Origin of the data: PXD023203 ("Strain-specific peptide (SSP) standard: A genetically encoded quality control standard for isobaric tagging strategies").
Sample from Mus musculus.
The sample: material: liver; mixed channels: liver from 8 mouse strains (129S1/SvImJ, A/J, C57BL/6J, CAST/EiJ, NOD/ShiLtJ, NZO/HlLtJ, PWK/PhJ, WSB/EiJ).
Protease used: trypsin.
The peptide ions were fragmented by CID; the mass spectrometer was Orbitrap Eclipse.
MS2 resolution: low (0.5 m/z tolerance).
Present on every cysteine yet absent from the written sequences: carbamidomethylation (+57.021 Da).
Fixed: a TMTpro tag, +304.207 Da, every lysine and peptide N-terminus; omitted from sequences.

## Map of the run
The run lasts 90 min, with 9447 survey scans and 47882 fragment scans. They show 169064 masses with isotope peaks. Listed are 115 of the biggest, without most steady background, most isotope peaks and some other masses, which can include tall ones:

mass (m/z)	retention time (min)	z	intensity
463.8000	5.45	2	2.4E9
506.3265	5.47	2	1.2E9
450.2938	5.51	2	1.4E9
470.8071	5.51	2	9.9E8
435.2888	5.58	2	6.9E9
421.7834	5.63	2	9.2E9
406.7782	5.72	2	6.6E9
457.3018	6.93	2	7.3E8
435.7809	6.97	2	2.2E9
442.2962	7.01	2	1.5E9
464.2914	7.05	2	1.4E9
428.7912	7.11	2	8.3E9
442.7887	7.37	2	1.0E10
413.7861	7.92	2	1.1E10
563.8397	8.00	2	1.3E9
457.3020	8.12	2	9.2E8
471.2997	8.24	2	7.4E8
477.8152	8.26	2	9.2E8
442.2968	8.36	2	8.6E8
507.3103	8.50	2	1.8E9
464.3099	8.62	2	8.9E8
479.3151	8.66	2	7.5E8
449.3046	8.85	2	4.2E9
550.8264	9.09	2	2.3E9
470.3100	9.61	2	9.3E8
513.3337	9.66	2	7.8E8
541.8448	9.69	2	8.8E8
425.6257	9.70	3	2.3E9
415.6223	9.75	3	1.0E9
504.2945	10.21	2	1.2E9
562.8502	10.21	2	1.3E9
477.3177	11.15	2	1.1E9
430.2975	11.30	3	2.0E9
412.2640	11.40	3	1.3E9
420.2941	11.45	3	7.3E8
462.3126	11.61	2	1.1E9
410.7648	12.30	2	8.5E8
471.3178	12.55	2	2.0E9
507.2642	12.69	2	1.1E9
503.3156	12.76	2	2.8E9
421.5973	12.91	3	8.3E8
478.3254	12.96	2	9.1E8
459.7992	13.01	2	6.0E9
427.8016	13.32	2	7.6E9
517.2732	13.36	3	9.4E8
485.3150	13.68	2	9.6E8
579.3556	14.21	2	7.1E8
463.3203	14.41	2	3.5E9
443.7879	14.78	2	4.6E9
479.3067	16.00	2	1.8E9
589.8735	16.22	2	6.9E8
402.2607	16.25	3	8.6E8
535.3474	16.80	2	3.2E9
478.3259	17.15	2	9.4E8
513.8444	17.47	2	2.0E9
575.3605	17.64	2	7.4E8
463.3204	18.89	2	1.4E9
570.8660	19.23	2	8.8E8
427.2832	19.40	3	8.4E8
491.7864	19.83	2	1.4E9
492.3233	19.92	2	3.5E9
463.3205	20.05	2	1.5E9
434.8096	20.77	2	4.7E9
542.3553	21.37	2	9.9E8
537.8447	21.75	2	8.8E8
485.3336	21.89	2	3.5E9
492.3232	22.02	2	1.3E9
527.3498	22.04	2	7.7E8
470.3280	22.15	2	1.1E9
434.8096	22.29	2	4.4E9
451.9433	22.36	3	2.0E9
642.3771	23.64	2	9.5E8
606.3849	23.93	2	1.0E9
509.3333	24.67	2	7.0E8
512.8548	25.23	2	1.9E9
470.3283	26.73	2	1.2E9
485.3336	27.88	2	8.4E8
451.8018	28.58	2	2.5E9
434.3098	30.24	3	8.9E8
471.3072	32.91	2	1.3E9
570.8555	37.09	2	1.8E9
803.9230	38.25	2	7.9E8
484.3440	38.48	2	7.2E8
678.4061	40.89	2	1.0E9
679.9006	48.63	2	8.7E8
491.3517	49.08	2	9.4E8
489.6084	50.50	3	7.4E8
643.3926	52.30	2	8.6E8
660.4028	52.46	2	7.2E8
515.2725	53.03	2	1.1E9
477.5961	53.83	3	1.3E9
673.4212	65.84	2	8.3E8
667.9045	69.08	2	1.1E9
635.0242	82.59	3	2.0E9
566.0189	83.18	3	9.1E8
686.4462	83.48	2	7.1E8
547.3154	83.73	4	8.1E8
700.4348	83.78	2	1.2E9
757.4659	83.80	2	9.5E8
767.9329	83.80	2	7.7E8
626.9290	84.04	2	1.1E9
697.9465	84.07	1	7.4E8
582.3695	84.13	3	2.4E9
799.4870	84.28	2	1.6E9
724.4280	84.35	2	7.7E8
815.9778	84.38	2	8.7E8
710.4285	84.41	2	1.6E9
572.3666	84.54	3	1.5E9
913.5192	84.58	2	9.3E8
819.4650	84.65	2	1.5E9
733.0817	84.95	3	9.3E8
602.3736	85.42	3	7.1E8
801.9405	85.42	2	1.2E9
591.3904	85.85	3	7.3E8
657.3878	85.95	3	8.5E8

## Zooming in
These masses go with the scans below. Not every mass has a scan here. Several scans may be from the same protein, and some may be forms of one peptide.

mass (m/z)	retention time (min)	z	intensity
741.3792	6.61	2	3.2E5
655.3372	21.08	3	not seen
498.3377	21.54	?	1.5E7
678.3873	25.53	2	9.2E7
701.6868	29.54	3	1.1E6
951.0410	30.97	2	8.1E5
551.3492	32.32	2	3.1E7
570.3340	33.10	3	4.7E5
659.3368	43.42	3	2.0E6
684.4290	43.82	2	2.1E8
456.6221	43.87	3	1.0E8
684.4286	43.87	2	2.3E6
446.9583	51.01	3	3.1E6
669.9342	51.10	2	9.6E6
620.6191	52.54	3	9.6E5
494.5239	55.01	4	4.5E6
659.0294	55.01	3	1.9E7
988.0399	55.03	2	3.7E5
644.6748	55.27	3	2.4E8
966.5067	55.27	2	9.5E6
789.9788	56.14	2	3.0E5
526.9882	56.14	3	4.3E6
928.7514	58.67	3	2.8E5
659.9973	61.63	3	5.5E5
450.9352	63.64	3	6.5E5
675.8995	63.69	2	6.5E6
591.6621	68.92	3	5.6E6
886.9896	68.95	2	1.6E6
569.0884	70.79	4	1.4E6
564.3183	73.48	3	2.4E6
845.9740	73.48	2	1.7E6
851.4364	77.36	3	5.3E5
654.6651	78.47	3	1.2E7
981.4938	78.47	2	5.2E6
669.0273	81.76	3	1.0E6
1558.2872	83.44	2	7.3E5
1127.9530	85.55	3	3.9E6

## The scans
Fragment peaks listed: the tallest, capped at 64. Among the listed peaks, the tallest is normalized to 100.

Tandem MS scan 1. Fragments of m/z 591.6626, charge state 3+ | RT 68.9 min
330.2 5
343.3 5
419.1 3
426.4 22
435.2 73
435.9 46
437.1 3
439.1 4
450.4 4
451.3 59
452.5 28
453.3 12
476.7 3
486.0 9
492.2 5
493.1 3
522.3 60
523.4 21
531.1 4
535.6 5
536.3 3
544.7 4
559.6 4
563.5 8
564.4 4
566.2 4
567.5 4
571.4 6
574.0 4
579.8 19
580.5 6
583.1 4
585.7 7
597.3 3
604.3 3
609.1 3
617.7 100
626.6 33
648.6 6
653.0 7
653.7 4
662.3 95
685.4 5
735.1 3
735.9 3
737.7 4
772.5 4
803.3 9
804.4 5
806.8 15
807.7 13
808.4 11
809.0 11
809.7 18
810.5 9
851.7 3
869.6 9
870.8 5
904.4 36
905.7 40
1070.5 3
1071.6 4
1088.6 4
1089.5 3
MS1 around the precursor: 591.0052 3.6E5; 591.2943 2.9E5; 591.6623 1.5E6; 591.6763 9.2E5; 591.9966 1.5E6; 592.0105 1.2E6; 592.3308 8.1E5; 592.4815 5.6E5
Candidate: TFSYTPSYAK
How sure: almost certain, 99%
Source protein: Bile salt export pump (Abcb11, Q9QY30)
Annotated peaks: 426.4 [y(5)-18(2+)] | 435.2 [y(5)(2+)] | 451.3 [y(1)] | 486.0 [y(6)(2+)] | 522.3 [y(2)] | 523.4 [y(2)+i] | 567.5 [y(7)(2+)] | 626.6 [b(8)(2+)] | 685.4 [y(3)] | 772.5 [y(4)] | 803.3 [b(4)] | 804.4 [b(4)+i] | 869.6 [y(5)] | 870.8 [y(5)+i] | 904.4 [b(5)] | 1088.6 [b(7)] | 1089.5 [b(7)+i]

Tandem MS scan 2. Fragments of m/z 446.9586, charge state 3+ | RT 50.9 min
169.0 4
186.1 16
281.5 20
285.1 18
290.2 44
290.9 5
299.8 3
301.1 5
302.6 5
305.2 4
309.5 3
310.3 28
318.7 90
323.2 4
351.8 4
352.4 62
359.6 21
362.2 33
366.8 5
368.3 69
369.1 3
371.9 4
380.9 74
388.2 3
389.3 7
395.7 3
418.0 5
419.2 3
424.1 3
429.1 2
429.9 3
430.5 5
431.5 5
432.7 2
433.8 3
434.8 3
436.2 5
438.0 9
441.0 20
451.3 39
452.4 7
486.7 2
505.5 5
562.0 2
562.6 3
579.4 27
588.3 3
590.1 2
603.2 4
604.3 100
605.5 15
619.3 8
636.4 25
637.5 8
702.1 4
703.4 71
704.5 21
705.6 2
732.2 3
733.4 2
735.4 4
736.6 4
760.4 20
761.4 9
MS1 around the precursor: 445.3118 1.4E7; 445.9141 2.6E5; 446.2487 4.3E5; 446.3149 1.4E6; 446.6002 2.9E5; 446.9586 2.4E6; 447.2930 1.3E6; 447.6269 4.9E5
Candidate: SLVVGQK
How sure: almost certain, 99%
Source protein: Protein-glutamine gamma-glutamyltransferase 2 (Tgm2, P21981)
Annotated peaks: 290.2 [y(2)(2+)] | 318.7 [y(3)(2+)] | 352.4 [b(4)(2+)] | 368.3 [y(4)(2+)] | 380.9 [b(5)(2+)] | 441.0 [parent-18(3+)] | 451.3 [y(1)] | 452.4 [y(1)+i] | 579.4 [y(2)] | 604.3 [b(3)] | 605.5 [b(3)+i] | 619.3 [y(3)-17] | 636.4 [y(3)] | 637.5 [y(3)+i] | 703.4 [b(4)] | 704.5 [b(4)+i] | 735.4 [y(4)] | 760.4 [b(5)] | 761.4 [b(5)+i]

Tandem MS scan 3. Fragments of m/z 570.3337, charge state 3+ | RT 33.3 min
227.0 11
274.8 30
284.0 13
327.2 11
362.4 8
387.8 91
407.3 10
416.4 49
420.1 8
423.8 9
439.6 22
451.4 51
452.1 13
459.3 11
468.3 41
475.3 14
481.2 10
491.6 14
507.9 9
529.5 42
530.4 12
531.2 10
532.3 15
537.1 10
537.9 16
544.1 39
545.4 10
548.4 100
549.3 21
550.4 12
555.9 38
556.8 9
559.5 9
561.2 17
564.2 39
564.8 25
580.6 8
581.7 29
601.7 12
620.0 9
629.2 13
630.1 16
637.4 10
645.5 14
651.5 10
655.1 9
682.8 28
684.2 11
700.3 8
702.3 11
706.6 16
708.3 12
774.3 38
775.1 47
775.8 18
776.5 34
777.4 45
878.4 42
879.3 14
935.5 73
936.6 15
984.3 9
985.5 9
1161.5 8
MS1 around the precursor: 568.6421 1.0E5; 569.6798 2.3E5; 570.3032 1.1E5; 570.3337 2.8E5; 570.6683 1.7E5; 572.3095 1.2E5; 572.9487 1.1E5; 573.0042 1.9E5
Candidate: GPPPPGAGPEPK
How sure: almost certain, 99%
Source protein: Protein SCO1 homolog, mitochondrial (Sco1, Q5SUC9)
Annotated peaks: 274.8 [y(2)(2+)] | 362.4 [b(1)] | 387.8 [y(4)(2+)] | 416.4 [y(5)(2+)] | 439.6 [b(7)(2+)] | 451.4 [y(1)] | 452.1 [y(6)(2+)] | 459.3 [b(2)] | 468.3 [b(8)(2+)] | 507.9 [b(9)-18(2+)] | 548.4 [y(2)] | 549.3 [y(2)+i] | 564.2 [parent-18(3+)] | 630.1 [b(11)(2+)] | 774.3 [y(4)] | 878.4 [b(7)] | 879.3 [b(7)+i] | 935.5 [b(8)] | 936.6 [b(8)+i] | 1161.5 [b(10)]

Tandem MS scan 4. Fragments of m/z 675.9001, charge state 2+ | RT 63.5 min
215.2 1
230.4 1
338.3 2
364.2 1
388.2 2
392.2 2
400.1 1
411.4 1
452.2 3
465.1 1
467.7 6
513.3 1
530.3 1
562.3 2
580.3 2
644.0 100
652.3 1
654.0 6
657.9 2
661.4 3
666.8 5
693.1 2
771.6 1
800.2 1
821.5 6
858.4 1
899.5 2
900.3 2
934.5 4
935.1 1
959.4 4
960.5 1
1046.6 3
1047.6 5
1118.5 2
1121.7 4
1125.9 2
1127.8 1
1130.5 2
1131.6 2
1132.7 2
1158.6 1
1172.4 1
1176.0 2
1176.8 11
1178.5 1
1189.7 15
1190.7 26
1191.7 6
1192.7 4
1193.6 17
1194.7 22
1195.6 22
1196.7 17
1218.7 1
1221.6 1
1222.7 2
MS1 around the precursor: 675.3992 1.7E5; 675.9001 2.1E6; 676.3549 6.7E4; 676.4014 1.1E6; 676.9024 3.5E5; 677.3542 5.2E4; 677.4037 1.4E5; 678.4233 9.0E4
Candidate: STSIQLLER
How sure: highly likely, 90%
Source protein: Bile salt export pump (Abcb11, Q9QY30)
Annotated peaks: 562.3 [b(3)-18] | 666.8 [parent-18(2+)] | 821.5 [b(5)] | 934.5 [b(6)] | 959.4 [y(8)] | 960.5 [y(8)+i] | 1047.6 [b(7)] | 1176.8 [b(8)]

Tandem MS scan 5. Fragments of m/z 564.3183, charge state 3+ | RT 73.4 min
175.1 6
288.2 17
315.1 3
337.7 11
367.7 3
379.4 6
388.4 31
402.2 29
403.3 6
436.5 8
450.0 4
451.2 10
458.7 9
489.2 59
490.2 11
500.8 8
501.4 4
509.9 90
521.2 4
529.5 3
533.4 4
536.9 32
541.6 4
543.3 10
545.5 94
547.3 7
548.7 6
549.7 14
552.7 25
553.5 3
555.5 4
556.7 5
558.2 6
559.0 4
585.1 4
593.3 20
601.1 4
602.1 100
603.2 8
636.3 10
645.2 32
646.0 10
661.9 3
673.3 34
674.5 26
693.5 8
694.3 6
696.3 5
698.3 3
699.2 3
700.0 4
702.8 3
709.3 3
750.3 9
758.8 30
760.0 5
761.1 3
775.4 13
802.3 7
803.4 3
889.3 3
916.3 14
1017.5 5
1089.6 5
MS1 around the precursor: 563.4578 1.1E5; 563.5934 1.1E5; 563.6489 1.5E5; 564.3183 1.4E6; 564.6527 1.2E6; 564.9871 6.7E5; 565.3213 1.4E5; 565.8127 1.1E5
Candidate: AGQITNEALSNIR
How sure: almost certain, 99%
Source protein: Bile salt export pump (Abcb11, Q9QY30)
Annotated peaks: 175.1 [y(1)] | 288.2 [y(2)] | 388.4 [b(5)(2+)] | 402.2 [y(3)] | 403.3 [y(3)+i] | 458.7 [y(8)(2+)] | 489.2 [y(4)] | 490.2 [y(4)+i] | 509.9 [b(7)(2+)] | 533.4 [a(3)] | 543.3 [b(3)-18] | 545.5 [b(8)(2+)] | 593.3 [b(9)-18(2+) or b(9)-17(2+)] | 602.1 [b(9)(2+)] | 636.3 [b(10)-18(2+)] | 645.2 [b(10)(2+)] | 673.3 [y(6)] | 693.5 [b(11)-18(2+)] | 750.3 [b(12)-18(2+) or b(12)-17(2+)] | 758.8 [b(12)(2+)] | 775.4 [b(5)] | 802.3 [y(7)] | 803.4 [y(7)+i] | 889.3 [b(6)] | 916.3 [y(8)] | 1017.5 [y(9)] | 1089.6 [b(8)]

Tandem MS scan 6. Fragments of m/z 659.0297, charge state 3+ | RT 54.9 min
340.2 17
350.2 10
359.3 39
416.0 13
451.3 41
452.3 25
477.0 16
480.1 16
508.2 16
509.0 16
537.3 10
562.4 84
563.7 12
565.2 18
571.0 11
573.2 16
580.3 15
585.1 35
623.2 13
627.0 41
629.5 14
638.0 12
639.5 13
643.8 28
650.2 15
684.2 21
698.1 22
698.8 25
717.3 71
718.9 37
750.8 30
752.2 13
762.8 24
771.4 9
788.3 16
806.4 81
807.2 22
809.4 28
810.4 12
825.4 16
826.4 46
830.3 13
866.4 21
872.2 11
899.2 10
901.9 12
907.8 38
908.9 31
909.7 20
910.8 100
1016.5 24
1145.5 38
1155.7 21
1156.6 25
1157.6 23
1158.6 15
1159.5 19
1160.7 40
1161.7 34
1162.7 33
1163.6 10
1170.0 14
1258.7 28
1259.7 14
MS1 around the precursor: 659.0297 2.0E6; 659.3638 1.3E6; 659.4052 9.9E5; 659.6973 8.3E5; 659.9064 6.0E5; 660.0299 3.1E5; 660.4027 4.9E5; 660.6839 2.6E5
Candidate: GDNQSPIELHT(fo)K
How sure: highly likely, 90%
Source protein: Carbonic anhydrase 3 (Ca3, P16015)
Annotated peaks: 359.3 [y(3)(2+)] | 451.3 [y(1)] | 562.4 [y(2)-18] | 573.2 [b(8)(2+) or b(3)-18] | 580.3 [y(2)] | 585.1 [y(7)(2+)] | 717.3 [y(3)] | 762.8 [b(11)(2+)] | 788.3 [b(5)-18] | 806.4 [b(5)] | 807.2 [b(5)+i] | 830.3 [y(4)] | 1016.5 [b(7)] | 1145.5 [b(8)] | 1258.7 [b(9)] | 1259.7 [b(9)+i]

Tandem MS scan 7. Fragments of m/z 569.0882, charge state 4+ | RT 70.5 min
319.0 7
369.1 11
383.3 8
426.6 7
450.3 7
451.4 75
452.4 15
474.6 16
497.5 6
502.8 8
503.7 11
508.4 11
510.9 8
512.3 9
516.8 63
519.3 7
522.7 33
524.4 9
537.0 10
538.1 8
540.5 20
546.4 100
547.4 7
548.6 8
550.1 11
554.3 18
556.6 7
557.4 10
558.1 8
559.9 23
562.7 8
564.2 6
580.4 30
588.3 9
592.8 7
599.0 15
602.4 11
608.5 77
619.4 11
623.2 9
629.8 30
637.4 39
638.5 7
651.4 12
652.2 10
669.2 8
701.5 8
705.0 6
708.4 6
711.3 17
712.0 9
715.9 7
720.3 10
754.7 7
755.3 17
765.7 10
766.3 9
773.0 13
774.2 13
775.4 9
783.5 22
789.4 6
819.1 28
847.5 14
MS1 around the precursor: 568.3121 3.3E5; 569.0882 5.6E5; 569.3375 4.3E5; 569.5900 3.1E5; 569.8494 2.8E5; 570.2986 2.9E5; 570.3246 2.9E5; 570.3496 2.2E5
Candidate: KPPIDVYSGAGEK
How sure: almost certain, 99%
Source protein: Bile salt export pump (Abcb11, Q9QY30)
Annotated peaks: 451.4 [y(1)] | 452.4 [y(1)+i] | 508.4 [y(7)(2+)] | 580.4 [y(2)] | 619.4 [y(3)-18] | 637.4 [y(3)] | 638.5 [y(3)+i] | 708.4 [y(4)] | 755.3 [b(8)(2+)] | 783.5 [b(9)(2+)] | 819.1 [b(10)(2+)] | 847.5 [b(11)(2+)]

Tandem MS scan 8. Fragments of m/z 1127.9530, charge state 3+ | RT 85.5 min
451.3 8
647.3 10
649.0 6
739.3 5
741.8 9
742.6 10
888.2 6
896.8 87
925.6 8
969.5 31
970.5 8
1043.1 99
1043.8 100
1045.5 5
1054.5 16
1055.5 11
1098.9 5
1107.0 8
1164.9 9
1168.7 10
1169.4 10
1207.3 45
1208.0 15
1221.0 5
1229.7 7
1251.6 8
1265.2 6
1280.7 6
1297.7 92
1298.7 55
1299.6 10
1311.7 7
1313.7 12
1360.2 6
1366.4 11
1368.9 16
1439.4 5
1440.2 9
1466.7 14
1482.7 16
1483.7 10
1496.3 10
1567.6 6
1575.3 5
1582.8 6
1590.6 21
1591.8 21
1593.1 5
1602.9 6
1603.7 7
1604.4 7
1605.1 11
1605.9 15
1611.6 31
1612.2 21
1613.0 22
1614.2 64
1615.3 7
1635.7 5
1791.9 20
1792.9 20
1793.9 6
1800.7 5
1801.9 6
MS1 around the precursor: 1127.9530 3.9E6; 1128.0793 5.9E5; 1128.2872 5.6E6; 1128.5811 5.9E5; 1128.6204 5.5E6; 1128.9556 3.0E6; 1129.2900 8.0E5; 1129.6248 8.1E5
Candidate: SLFSS(fo)AENEPPVPLVGNWRPPQPVK
How sure: about even, 60%
Could also be: SLFS(fo)SAENEPPVPLVGNWRPPQPVK (less likely, 20%); S(fo)LFSSAENEPPVPLVGNWRPPQPVK (less likely, 10%)
Source protein: Carbonic anhydrase 3 (Ca3, P16015)
Annotated peaks, assuming the first: 451.3 [y(1)] | 647.3 [y(3)] | 739.3 [b(4)] | 741.8 [y(10)(2+)] | 896.8 [y(13)(2+)] | 969.5 [y(6)] | 970.5 [y(6)+i] | 1043.1 [y(16)(2+)] | 1054.5 [b(7)] | 1055.5 [b(7)+i] | 1164.9 [y(18)(2+)] | 1168.7 [b(8)] | 1207.3 [b(19)(2+)] | 1297.7 [b(9)] | 1298.7 [b(9)+i] | 1311.7 [y(8)] | 1313.7 [y(21)-17(2+) or y(21)-18(2+)] | 1439.4 [y(23)(2+)] | 1466.7 [b(24)(2+)] | 1482.7 [y(10)] | 1483.7 [y(10)+i] | 1590.6 [b(12)] | 1591.8 [b(12)+i] | 1791.9 [y(13)] | 1792.9 [y(13)+i] | 1800.7 [b(14)]

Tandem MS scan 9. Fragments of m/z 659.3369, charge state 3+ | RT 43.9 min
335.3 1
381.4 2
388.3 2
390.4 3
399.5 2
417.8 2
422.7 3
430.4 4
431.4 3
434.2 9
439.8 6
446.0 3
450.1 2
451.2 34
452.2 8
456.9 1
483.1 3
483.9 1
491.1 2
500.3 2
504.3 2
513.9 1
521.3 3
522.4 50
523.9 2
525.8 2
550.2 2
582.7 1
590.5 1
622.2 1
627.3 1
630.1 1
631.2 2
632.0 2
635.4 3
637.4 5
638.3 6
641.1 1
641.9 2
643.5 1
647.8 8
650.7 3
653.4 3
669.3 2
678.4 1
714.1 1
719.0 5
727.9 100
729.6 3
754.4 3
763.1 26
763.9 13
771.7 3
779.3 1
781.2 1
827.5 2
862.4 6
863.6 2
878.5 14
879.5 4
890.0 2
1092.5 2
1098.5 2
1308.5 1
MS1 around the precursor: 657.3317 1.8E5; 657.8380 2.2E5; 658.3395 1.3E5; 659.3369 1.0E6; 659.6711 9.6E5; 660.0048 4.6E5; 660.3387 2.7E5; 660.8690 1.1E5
Candidate: EPM(ox)TVSS(fo)DQMAK
How sure: about even, 55%
Could also be: EPM(ox)TVS(fo)SDQMAK (less likely, 20%); EP(ox)MTVSS(fo)DQMAK (less likely, 15%)
Source protein: Carbonic anhydrase 3 (Ca3, P16015)
Annotated peaks, assuming the first: 434.2 [b(1)] | 451.2 [y(1)] | 452.2 [y(1)+i] | 504.3 [y(2)-18] | 522.4 [y(2)] | 635.4 [y(3)-18] | 719.0 [b(10)-18(2+)] | 727.9 [b(10)(2+)] | 754.4 [b(11)-18(2+)] | 763.1 [y(11)-18(2+) or b(11)(2+)] | 878.5 [b(5)] | 1098.5 [y(7)]

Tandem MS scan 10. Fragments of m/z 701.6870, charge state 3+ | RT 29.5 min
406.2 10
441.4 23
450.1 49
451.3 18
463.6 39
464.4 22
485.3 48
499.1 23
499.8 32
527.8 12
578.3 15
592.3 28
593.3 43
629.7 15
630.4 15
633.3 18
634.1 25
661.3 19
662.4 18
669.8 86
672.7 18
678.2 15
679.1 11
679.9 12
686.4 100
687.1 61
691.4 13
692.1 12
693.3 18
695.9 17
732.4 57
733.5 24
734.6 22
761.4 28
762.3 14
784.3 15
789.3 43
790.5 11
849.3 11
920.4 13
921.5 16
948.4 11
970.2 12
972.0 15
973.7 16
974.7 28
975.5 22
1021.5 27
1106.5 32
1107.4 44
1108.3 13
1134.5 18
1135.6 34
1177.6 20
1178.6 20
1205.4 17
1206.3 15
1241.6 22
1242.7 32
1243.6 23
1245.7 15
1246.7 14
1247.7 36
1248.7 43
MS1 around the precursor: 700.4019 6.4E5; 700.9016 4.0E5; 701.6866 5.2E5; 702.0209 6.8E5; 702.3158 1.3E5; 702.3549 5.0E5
Candidate: TVQQHAGETDPVT(fo)TMR
How sure: about even, 45%
Could also be: TVQQHAGETDPVTT(fo)MR (about even, 45%)
Source protein: Hydroxyacylglutathione hydrolase, mitochondrial (Hagh, Q99KB8)
Annotated peaks, assuming the first: 406.2 [b(1)] | 450.1 [b(5)(2+)] | 485.3 [b(6)(2+)] | 578.3 [b(8)(2+)] | 633.3 [b(3)] | 686.4 [b(10)(2+)] | 695.9 [parent-18(3+)] | 732.4 [y(6)] | 733.5 [y(6)+i] | 761.4 [b(4)] | 762.3 [b(4)+i] | 784.3 [b(12)(2+)] | 849.3 [b(13)(2+) or y(15)(2+)] | 948.4 [y(8)] | 1134.5 [y(10)] | 1205.4 [y(11)] | 1206.3 [y(11)+i]

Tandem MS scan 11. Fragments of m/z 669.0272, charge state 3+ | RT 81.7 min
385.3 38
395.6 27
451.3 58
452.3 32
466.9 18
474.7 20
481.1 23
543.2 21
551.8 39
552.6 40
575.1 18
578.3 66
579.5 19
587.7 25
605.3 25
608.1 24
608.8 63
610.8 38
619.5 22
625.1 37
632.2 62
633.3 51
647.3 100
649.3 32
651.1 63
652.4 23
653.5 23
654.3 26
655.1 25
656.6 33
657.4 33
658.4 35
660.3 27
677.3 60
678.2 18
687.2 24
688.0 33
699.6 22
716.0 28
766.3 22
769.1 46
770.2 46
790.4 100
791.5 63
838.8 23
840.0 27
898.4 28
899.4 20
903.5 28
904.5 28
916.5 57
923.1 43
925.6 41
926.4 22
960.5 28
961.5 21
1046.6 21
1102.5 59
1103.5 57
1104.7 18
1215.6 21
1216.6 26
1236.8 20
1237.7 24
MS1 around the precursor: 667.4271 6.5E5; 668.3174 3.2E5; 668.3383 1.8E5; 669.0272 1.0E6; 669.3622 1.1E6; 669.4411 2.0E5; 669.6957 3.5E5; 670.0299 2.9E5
Candidate: SADVIIGFEHGTAVER
How sure: almost certain, 99%
Source protein: Bile salt export pump (Abcb11, Q9QY30)
Annotated peaks: 551.8 [y(10)(2+)] | 575.1 [y(5)] | 578.3 [b(3)] | 608.8 [y(11)(2+)] | 632.2 [y(6)] | 677.3 [b(4)] | 678.2 [b(4)+i] | 687.2 [b(10)(2+)] | 716.0 [b(11)(2+)] | 766.3 [b(12)(2+)] | 769.1 [y(7)] | 790.4 [b(5)] | 791.5 [b(5)+i] | 898.4 [y(8)] | 899.4 [y(8)+i] | 903.5 [b(6)] | 960.5 [b(7)] | 961.5 [b(7)+i] | 1102.5 [y(10)] | 1215.6 [y(11)]

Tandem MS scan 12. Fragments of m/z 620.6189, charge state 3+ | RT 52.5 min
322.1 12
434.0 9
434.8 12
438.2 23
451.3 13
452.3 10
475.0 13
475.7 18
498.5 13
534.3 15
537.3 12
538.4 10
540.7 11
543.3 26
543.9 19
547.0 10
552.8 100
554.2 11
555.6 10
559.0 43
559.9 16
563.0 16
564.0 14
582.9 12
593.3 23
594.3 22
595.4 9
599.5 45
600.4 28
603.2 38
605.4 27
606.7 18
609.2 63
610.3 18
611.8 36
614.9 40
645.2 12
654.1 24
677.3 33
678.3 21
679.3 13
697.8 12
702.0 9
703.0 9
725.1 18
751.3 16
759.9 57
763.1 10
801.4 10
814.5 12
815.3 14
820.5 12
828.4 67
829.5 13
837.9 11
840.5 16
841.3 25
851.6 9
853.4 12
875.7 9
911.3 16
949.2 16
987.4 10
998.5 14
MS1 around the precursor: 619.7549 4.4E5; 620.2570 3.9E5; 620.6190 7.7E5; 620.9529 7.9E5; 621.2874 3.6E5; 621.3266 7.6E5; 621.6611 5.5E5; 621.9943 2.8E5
Candidate: EWGYASHNGPDHW
How sure: almost certain, 99%
Source protein: Carbonic anhydrase 3 (Ca3, P16015)
Annotated peaks: 552.8 [b(12)(3+)] | 554.2 [y(4)] | 614.9 [parent-18(3+)] | 654.1 [b(9)(2+)] | 677.3 [b(3)] | 725.1 [y(6)] | 759.9 [b(11)(2+)] | 828.4 [b(12)(2+)] | 840.5 [b(4)] | 911.3 [b(5)] | 998.5 [b(6)]

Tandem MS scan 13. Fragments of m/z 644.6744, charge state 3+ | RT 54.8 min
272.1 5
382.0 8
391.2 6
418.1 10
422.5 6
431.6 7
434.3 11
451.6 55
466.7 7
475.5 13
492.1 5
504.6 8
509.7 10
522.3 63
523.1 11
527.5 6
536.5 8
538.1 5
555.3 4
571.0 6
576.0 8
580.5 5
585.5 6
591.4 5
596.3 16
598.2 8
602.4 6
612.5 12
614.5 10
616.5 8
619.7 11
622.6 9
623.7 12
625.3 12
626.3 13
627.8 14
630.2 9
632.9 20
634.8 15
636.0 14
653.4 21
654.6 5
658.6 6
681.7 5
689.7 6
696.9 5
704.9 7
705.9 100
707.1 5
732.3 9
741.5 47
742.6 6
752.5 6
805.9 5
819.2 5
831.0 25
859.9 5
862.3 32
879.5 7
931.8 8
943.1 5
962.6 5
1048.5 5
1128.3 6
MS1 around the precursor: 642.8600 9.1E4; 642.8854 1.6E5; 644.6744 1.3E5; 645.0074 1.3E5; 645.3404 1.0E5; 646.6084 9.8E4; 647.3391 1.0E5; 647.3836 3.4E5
Candidate: EPMTVSSDQMAK
How sure: almost certain, 99%
Source protein: Carbonic anhydrase 3 (Ca3, P16015)
Annotated peaks: 434.3 [b(1)] | 451.6 [y(1)] | 475.5 [b(6)(2+)] | 509.7 [b(7)-18(2+)] | 522.3 [y(2)] | 523.1 [y(2)+i] | 585.5 [y(8)(2+)] | 653.4 [y(3)] | 654.6 [y(3)+i] | 705.9 [b(10)(2+)] | 732.3 [b(11)-18(2+)] | 741.5 [b(11)(2+)] | 862.3 [b(5)] | 879.5 [y(5)-17]

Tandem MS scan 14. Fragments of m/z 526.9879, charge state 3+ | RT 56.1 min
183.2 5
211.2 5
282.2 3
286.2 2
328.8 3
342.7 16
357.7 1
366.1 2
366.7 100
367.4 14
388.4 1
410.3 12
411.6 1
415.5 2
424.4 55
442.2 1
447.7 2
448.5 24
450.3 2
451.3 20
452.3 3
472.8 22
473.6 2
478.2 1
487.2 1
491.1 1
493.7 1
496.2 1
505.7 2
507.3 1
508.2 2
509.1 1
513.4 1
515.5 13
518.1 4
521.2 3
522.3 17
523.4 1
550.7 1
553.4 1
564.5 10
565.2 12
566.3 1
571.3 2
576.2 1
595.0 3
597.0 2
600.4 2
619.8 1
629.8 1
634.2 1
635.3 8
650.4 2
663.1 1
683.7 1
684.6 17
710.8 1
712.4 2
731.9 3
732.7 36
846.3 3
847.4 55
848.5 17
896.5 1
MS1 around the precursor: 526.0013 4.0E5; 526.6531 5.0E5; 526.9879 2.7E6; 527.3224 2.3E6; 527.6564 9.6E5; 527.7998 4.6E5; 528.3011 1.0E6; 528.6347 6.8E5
Candidate: HELYPIAK
How sure: almost certain, 99%
Source protein: Carbonic anhydrase 3 (Ca3, P16015)
Annotated peaks: 342.7 [b(3)(2+)] | 366.7 [y(4)(2+)] | 424.4 [b(4)(2+)] | 448.5 [y(5)(2+)] | 451.3 [y(1)] | 452.3 [y(1)+i] | 472.8 [b(5)(2+)] | 521.2 [parent-18(3+)] | 522.3 [y(2)] | 523.4 [y(2)+i] | 565.2 [b(7)(2+)] | 635.3 [y(3)] | 684.6 [b(3)] | 732.7 [y(4)] | 847.4 [b(4)] | 848.5 [b(4)+i]

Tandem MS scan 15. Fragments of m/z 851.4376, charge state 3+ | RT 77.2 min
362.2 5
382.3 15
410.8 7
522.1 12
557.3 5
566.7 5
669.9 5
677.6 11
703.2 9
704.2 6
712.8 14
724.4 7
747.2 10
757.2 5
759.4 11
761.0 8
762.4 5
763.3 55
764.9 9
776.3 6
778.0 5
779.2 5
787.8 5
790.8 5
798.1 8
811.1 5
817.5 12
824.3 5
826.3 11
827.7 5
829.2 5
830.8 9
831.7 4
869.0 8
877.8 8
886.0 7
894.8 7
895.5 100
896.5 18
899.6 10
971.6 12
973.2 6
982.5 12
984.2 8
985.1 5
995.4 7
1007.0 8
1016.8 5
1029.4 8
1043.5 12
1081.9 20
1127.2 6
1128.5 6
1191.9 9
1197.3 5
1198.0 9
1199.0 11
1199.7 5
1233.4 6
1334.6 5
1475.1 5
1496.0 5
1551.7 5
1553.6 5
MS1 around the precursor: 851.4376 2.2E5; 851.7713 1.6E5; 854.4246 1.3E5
Candidate: HDPSLQ(deam)PWSASYDPGSAK
How sure: less likely, 25%
Source protein: Carbonic anhydrase 3 (Ca3, P16015), if the peptide is right
Annotated peaks: 382.3 [y(5)(2+)] | 522.1 [y(2)] | 557.3 [b(2)] | 677.6 [b(9)(2+)] | 712.8 [b(10)(2+)] | 747.2 [b(11)-18(2+)] | 763.3 [y(5)] | 895.5 [b(13)(2+)] | 1007.0 [b(16)-18(2+)] | 1128.5 [y(8)] | 1199.7 [y(9)]

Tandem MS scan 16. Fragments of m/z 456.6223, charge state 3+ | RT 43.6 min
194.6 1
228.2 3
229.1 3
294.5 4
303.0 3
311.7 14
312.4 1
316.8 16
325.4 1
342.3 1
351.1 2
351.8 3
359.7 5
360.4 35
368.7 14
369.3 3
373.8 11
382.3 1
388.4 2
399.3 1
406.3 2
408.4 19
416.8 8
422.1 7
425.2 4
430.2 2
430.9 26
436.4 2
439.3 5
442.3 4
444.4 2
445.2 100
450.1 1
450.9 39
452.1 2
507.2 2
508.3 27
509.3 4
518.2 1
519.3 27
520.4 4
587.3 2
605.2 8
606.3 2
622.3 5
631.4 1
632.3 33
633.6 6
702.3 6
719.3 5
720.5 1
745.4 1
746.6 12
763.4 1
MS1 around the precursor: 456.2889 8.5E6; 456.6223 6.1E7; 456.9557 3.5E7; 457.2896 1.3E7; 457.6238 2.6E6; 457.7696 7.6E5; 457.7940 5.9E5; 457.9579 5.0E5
Candidate: TILNNGK
How sure: almost certain, 99%
Source protein: Carbonic anhydrase 3 (Ca3, P16015)
Annotated peaks: 311.7 [y(3)(2+)] | 316.8 [b(3)(2+)] | 368.7 [y(4)(2+)] | 373.8 [b(4)(2+)] | 406.3 [b(1)] | 425.2 [y(5)(2+)] | 430.9 [b(5)(2+)] | 450.9 [parent-18(3+)] | 508.3 [y(2)] | 509.3 [y(2)+i] | 519.3 [b(2)] | 520.4 [b(2)+i] | 622.3 [y(3)] | 632.3 [b(3)] | 719.3 [y(4)-17] | 720.5 [y(4)-17+i]

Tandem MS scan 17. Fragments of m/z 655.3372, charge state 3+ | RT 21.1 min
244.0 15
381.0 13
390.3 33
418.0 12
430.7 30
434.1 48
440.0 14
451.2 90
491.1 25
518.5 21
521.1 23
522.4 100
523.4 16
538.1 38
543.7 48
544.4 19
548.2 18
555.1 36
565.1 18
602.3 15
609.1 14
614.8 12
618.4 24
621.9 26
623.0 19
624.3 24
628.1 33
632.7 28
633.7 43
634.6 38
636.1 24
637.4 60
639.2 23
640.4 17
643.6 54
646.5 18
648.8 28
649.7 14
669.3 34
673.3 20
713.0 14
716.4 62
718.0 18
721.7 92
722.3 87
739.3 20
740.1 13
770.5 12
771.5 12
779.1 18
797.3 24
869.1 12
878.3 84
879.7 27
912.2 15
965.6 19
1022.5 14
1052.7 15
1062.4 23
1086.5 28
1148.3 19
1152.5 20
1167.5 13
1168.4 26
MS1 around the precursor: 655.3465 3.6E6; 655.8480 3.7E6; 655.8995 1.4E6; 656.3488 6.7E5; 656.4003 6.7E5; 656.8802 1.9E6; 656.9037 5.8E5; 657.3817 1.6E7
Compared with scan 13, the neutral mass is about 31.99 Da heavier. Shared peaks include scan 13's b(1), y(1) and y(2). Shifted by that mass, divided by the ion's charge: that scan's b(10)(2+) to 721.7.
Candidate: EPM(ox)TVSSDQM(ox)AK
How sure: almost certain, 99%
Source protein: Carbonic anhydrase 3 (Ca3, P16015)
Annotated peaks: 434.1 [b(1)] | 451.2 [y(1)] | 522.4 [y(2)] | 523.4 [y(2)+i] | 543.7 [y(7)(2+)] | 643.6 [y(9)(2+)] | 669.3 [y(3)] | 713.0 [b(10)-18(2+)] | 721.7 [b(10)(2+)] | 797.3 [y(4)] | 878.3 [b(5)] | 912.2 [y(5)] | 965.6 [b(6)] | 1086.5 [y(7)] | 1167.5 [b(8)]

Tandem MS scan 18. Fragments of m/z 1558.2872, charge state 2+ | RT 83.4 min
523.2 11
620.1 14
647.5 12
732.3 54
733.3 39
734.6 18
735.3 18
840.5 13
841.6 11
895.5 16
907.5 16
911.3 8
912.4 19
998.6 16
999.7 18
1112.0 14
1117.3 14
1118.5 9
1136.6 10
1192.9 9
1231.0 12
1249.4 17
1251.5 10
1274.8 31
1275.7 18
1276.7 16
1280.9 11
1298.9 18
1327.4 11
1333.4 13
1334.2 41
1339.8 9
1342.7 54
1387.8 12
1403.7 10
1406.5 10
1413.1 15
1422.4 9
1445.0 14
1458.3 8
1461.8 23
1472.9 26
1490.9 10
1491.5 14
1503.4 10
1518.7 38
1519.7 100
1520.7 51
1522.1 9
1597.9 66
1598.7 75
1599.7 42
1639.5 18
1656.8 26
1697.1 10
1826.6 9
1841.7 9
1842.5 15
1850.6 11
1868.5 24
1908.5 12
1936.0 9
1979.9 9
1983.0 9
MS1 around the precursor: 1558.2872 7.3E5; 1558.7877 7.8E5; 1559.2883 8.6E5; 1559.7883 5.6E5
Relative to scan 12, the neutral mass is about 1255.72 Da heavier. The peaks in common include that scan's b(4), b(5) and b(6).
Candidate: EWGYASHNGPDHWHELYPIAK
How sure: almost certain, 99%
Source protein: Carbonic anhydrase 3 (Ca3, P16015)
Annotated peaks: 732.3 [y(4)] | 840.5 [b(4)] | 895.5 [y(5)] | 911.3 [b(5)] | 998.6 [b(6)] | 1274.8 [y(8)] | 1275.7 [y(8)+i] | 1403.7 [b(10)] | 1518.7 [b(11)] | 1597.9 [y(10)] | 1841.7 [b(13)]

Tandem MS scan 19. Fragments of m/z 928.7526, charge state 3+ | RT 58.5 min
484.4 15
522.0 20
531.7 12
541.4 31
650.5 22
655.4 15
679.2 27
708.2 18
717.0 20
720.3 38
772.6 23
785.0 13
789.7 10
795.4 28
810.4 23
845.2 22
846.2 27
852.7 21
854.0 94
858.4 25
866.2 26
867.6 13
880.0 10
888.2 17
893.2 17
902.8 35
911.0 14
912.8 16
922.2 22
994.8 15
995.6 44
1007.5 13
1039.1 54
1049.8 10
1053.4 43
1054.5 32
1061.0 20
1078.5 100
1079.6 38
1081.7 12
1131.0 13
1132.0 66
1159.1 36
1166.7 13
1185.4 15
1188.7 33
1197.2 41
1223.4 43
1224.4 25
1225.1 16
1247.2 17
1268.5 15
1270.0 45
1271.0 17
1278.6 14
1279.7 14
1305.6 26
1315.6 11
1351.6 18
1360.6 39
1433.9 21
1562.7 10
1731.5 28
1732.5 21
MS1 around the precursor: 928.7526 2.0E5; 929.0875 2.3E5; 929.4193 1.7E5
Candidate: ESENEANPEEQGLEESGEEFAR
How sure: almost certain, 99%
Source protein: Protein Noxp20 (Fam114a1, Q9D281)
Annotated peaks: 650.5 [b(3)] | 708.2 [y(6)] | 772.6 [b(11)-18(2+)] | 795.4 [y(7)] | 810.4 [b(12)(2+)] | 854.0 [y(15)(2+)] | 893.2 [b(5)] | 911.0 [y(16)(2+)] | 922.2 [b(14)-18(2+)] | 995.6 [b(15)(2+)] | 1039.1 [b(16)(2+)] | 1053.4 [y(9)] | 1054.5 [y(9)+i] | 1078.5 [b(7)] | 1079.6 [b(7)+i] | 1132.0 [b(18)(2+)] | 1166.7 [y(10)] | 1223.4 [y(11)] | 1224.4 [y(11)+i] | 1270.0 [b(20)(2+)] | 1305.6 [b(21)(2+)] | 1351.6 [y(12)]

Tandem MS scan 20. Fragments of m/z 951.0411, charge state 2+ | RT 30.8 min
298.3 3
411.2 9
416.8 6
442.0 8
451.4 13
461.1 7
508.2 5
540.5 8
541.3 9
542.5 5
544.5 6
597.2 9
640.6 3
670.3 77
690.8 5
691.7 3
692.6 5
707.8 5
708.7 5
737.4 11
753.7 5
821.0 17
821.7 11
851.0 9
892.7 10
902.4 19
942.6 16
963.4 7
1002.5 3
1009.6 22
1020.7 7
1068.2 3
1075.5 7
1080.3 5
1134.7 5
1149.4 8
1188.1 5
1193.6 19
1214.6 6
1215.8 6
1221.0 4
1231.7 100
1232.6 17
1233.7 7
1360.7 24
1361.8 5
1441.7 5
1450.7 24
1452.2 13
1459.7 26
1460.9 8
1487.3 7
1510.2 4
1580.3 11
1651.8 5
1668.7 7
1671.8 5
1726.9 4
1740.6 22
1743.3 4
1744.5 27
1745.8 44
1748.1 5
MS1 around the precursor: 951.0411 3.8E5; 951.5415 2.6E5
Candidate: HVEPGNAAIQEK
How sure: almost certain, 99%
Source protein: Hydroxyacylglutathione hydrolase, mitochondrial (Hagh, Q99KB8)
Annotated peaks: 442.0 [b(1)] | 451.4 [y(1)] | 541.3 [b(2)] | 670.3 [b(3)] | 821.7 [y(4)] | 892.7 [y(5)] | 1009.6 [b(7)] | 1134.7 [y(8)] | 1193.6 [b(9)] | 1214.6 [y(9)-17] | 1231.7 [y(9)] | 1232.6 [y(9)+i] | 1360.7 [y(10)] | 1361.8 [y(10)+i] | 1441.7 [y(11)-18] | 1450.7 [b(11)] | 1459.7 [y(11)] | 1460.9 [y(11)+i]

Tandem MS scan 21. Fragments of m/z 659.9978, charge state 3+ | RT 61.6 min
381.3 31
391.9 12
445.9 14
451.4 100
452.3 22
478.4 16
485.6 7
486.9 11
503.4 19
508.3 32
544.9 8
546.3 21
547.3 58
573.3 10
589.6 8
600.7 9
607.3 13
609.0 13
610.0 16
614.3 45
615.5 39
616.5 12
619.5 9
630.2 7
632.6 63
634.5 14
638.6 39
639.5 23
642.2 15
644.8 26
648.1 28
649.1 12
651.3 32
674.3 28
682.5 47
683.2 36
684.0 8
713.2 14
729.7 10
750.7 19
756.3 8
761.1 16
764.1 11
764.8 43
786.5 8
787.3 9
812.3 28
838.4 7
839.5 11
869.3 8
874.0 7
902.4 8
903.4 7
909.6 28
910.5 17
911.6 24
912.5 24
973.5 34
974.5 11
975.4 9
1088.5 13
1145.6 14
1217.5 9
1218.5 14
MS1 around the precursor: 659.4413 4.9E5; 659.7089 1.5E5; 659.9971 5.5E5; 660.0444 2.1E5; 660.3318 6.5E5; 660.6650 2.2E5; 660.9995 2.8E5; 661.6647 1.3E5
Candidate: FYEGTADEM(ox)YK
How sure: almost certain, 99%
Source protein: Hydroxyacylglutathione hydrolase, mitochondrial (Hagh, Q99KB8)
Annotated peaks: 381.3 [y(3)(2+)] | 445.9 [y(4)(2+)] | 451.4 [y(1)] | 478.4 [b(6)-18(2+)] | 503.4 [y(5)(2+)] | 544.9 [b(7)(2+)] | 589.6 [y(7)(2+)] | 614.3 [y(2)] | 682.5 [y(9)(2+)] | 683.2 [b(9)(2+)] | 764.1 [y(10)(2+)] | 764.8 [b(10)(2+)] | 902.4 [b(5)] | 973.5 [b(6)] | 974.5 [b(6)+i] | 1088.5 [b(7)] | 1217.5 [b(8)]

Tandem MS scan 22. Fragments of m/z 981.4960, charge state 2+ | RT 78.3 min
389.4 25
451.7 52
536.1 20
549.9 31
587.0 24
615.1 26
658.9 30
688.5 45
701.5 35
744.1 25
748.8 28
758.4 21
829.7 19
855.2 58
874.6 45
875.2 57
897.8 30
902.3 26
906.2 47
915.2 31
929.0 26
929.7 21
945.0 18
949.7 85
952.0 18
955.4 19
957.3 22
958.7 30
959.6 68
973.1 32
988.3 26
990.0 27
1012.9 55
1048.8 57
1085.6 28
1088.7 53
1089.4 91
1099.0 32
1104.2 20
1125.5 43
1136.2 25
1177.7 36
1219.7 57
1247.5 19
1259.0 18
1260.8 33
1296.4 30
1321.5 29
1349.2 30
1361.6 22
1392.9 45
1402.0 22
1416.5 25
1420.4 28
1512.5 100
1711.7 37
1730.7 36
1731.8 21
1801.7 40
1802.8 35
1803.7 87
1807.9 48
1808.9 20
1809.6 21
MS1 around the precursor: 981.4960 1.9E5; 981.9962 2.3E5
Candidate: FYEGTADEMYK
How sure: highly likely, 90%
Source protein: Hydroxyacylglutathione hydrolase, mitochondrial (Hagh, Q99KB8)
Annotated peaks: 874.6 [y(4)] | 955.4 [b(6)-18] | 1088.7 [b(7)]

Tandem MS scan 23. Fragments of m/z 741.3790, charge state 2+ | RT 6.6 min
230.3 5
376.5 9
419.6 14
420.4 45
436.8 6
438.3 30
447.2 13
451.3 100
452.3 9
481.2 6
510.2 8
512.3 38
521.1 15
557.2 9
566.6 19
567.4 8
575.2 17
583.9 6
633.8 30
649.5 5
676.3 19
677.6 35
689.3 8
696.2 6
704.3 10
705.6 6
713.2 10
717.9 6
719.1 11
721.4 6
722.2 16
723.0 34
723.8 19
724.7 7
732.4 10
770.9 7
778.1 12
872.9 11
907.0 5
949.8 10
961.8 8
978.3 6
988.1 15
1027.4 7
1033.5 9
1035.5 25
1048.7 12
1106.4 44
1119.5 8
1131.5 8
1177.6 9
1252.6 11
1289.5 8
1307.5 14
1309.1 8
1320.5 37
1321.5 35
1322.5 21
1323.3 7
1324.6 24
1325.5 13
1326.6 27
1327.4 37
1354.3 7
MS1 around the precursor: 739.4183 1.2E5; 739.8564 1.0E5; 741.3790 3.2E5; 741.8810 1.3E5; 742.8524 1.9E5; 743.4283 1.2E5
Candidate: AAGAEGAESTASR
How sure: almost certain, 99%
Source protein: Isoform 2 of NHS-like protein 3 (Nhsl3, A2A7S8-2)
Annotated peaks: 447.2 [b(2)] | 521.1 [y(5)] | 557.2 [b(4)-18] | 575.2 [b(4)] | 676.3 [a(5)] | 704.3 [b(5)] | 732.4 [parent-18(2+)] | 978.3 [y(10)] | 1035.5 [y(11)] | 1106.4 [y(12)] | 1131.5 [b(10)-18] | 1289.5 [b(12)-18] | 1307.5 [b(12)]

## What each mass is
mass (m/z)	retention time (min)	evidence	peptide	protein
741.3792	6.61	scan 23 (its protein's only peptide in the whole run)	AAGAEGAESTASR	Nhsl3 (rests on one peptide)
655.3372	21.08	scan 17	EPM(ox)TVSSDQM(ox)AK	Ca3
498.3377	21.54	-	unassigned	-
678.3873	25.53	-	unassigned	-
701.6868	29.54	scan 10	TVQQHAGETDPVT(fo)TMR (site uncertain)	Hagh
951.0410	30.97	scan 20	HVEPGNAAIQEK	Hagh
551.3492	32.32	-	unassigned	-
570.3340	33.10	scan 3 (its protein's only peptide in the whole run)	GPPPPGAGPEPK	Sco1 (rests on one peptide)
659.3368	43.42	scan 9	EPM(ox)TVSS(fo)DQMAK (site uncertain)	Ca3
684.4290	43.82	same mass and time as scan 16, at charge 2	TILNNGK	Ca3
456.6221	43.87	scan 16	TILNNGK	Ca3
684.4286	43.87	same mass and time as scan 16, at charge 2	TILNNGK	Ca3
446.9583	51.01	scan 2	SLVVGQK	Tgm2
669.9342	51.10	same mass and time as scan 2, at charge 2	SLVVGQK	Tgm2
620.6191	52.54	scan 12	EWGYASHNGPDHW	Ca3
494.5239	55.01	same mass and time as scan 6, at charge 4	GDNQSPIELHT(fo)K	Ca3
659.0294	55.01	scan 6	GDNQSPIELHT(fo)K	Ca3
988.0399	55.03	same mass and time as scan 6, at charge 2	GDNQSPIELHT(fo)K	Ca3
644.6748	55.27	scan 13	EPMTVSSDQMAK	Ca3
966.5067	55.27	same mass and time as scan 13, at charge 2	EPMTVSSDQMAK	Ca3
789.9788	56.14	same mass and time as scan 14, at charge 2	HELYPIAK	Ca3
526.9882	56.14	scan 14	HELYPIAK	Ca3
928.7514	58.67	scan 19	ESENEANPEEQGLEESGEEFAR	Fam114a1
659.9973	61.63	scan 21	FYEGTADEM(ox)YK	Hagh
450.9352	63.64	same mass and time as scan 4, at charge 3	STSIQLLER	Abcb11
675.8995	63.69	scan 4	STSIQLLER	Abcb11
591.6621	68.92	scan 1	TFSYTPSYAK	Abcb11
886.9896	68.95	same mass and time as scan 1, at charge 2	TFSYTPSYAK	Abcb11
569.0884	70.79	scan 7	KPPIDVYSGAGEK	Abcb11
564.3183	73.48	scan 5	AGQITNEALSNIR	Abcb11
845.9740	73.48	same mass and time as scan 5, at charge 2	AGQITNEALSNIR	Abcb11
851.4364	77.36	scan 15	HDPSLQ(deam)PWSASYDPGSAK (only a guess)	Ca3, if the peptide is right
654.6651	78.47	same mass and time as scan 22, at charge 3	FYEGTADEMYK	Hagh
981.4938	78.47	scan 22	FYEGTADEMYK	Hagh
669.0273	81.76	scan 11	SADVIIGFEHGTAVER	Abcb11
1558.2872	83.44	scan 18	EWGYASHNGPDHWHELYPIAK	Ca3
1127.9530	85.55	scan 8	SLFSS(fo)AENEPPVPLVGNWRPPQPVK (site uncertain)	Ca3

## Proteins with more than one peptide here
- Scans 1, 4, 5, 7 and 11: 5 peptides of Bile salt export pump (Abcb11, Q9QY30). These scans cover residues 622-637, 936-948, 1034-1043, 1058-1070 and 1120-1128 of its 1321 residues.
- Scans 6, 8, 9, 12, 13, 14, 16, 17 and 18: 7 peptides of Carbonic anhydrase 3 (Ca3, P16015). These scans cover residues 4-36, 58-64, 213-224 and 227-251 of its 260 residues. Scan 15 may belong here too.
- Scans 10, 20, 21 and 22: 3 peptides of Hydroxyacylglutathione hydrolase, mitochondrial (Hagh, Q99KB8). These scans cover residues 193-203, 234-245 and 280-295 of its 309 residues.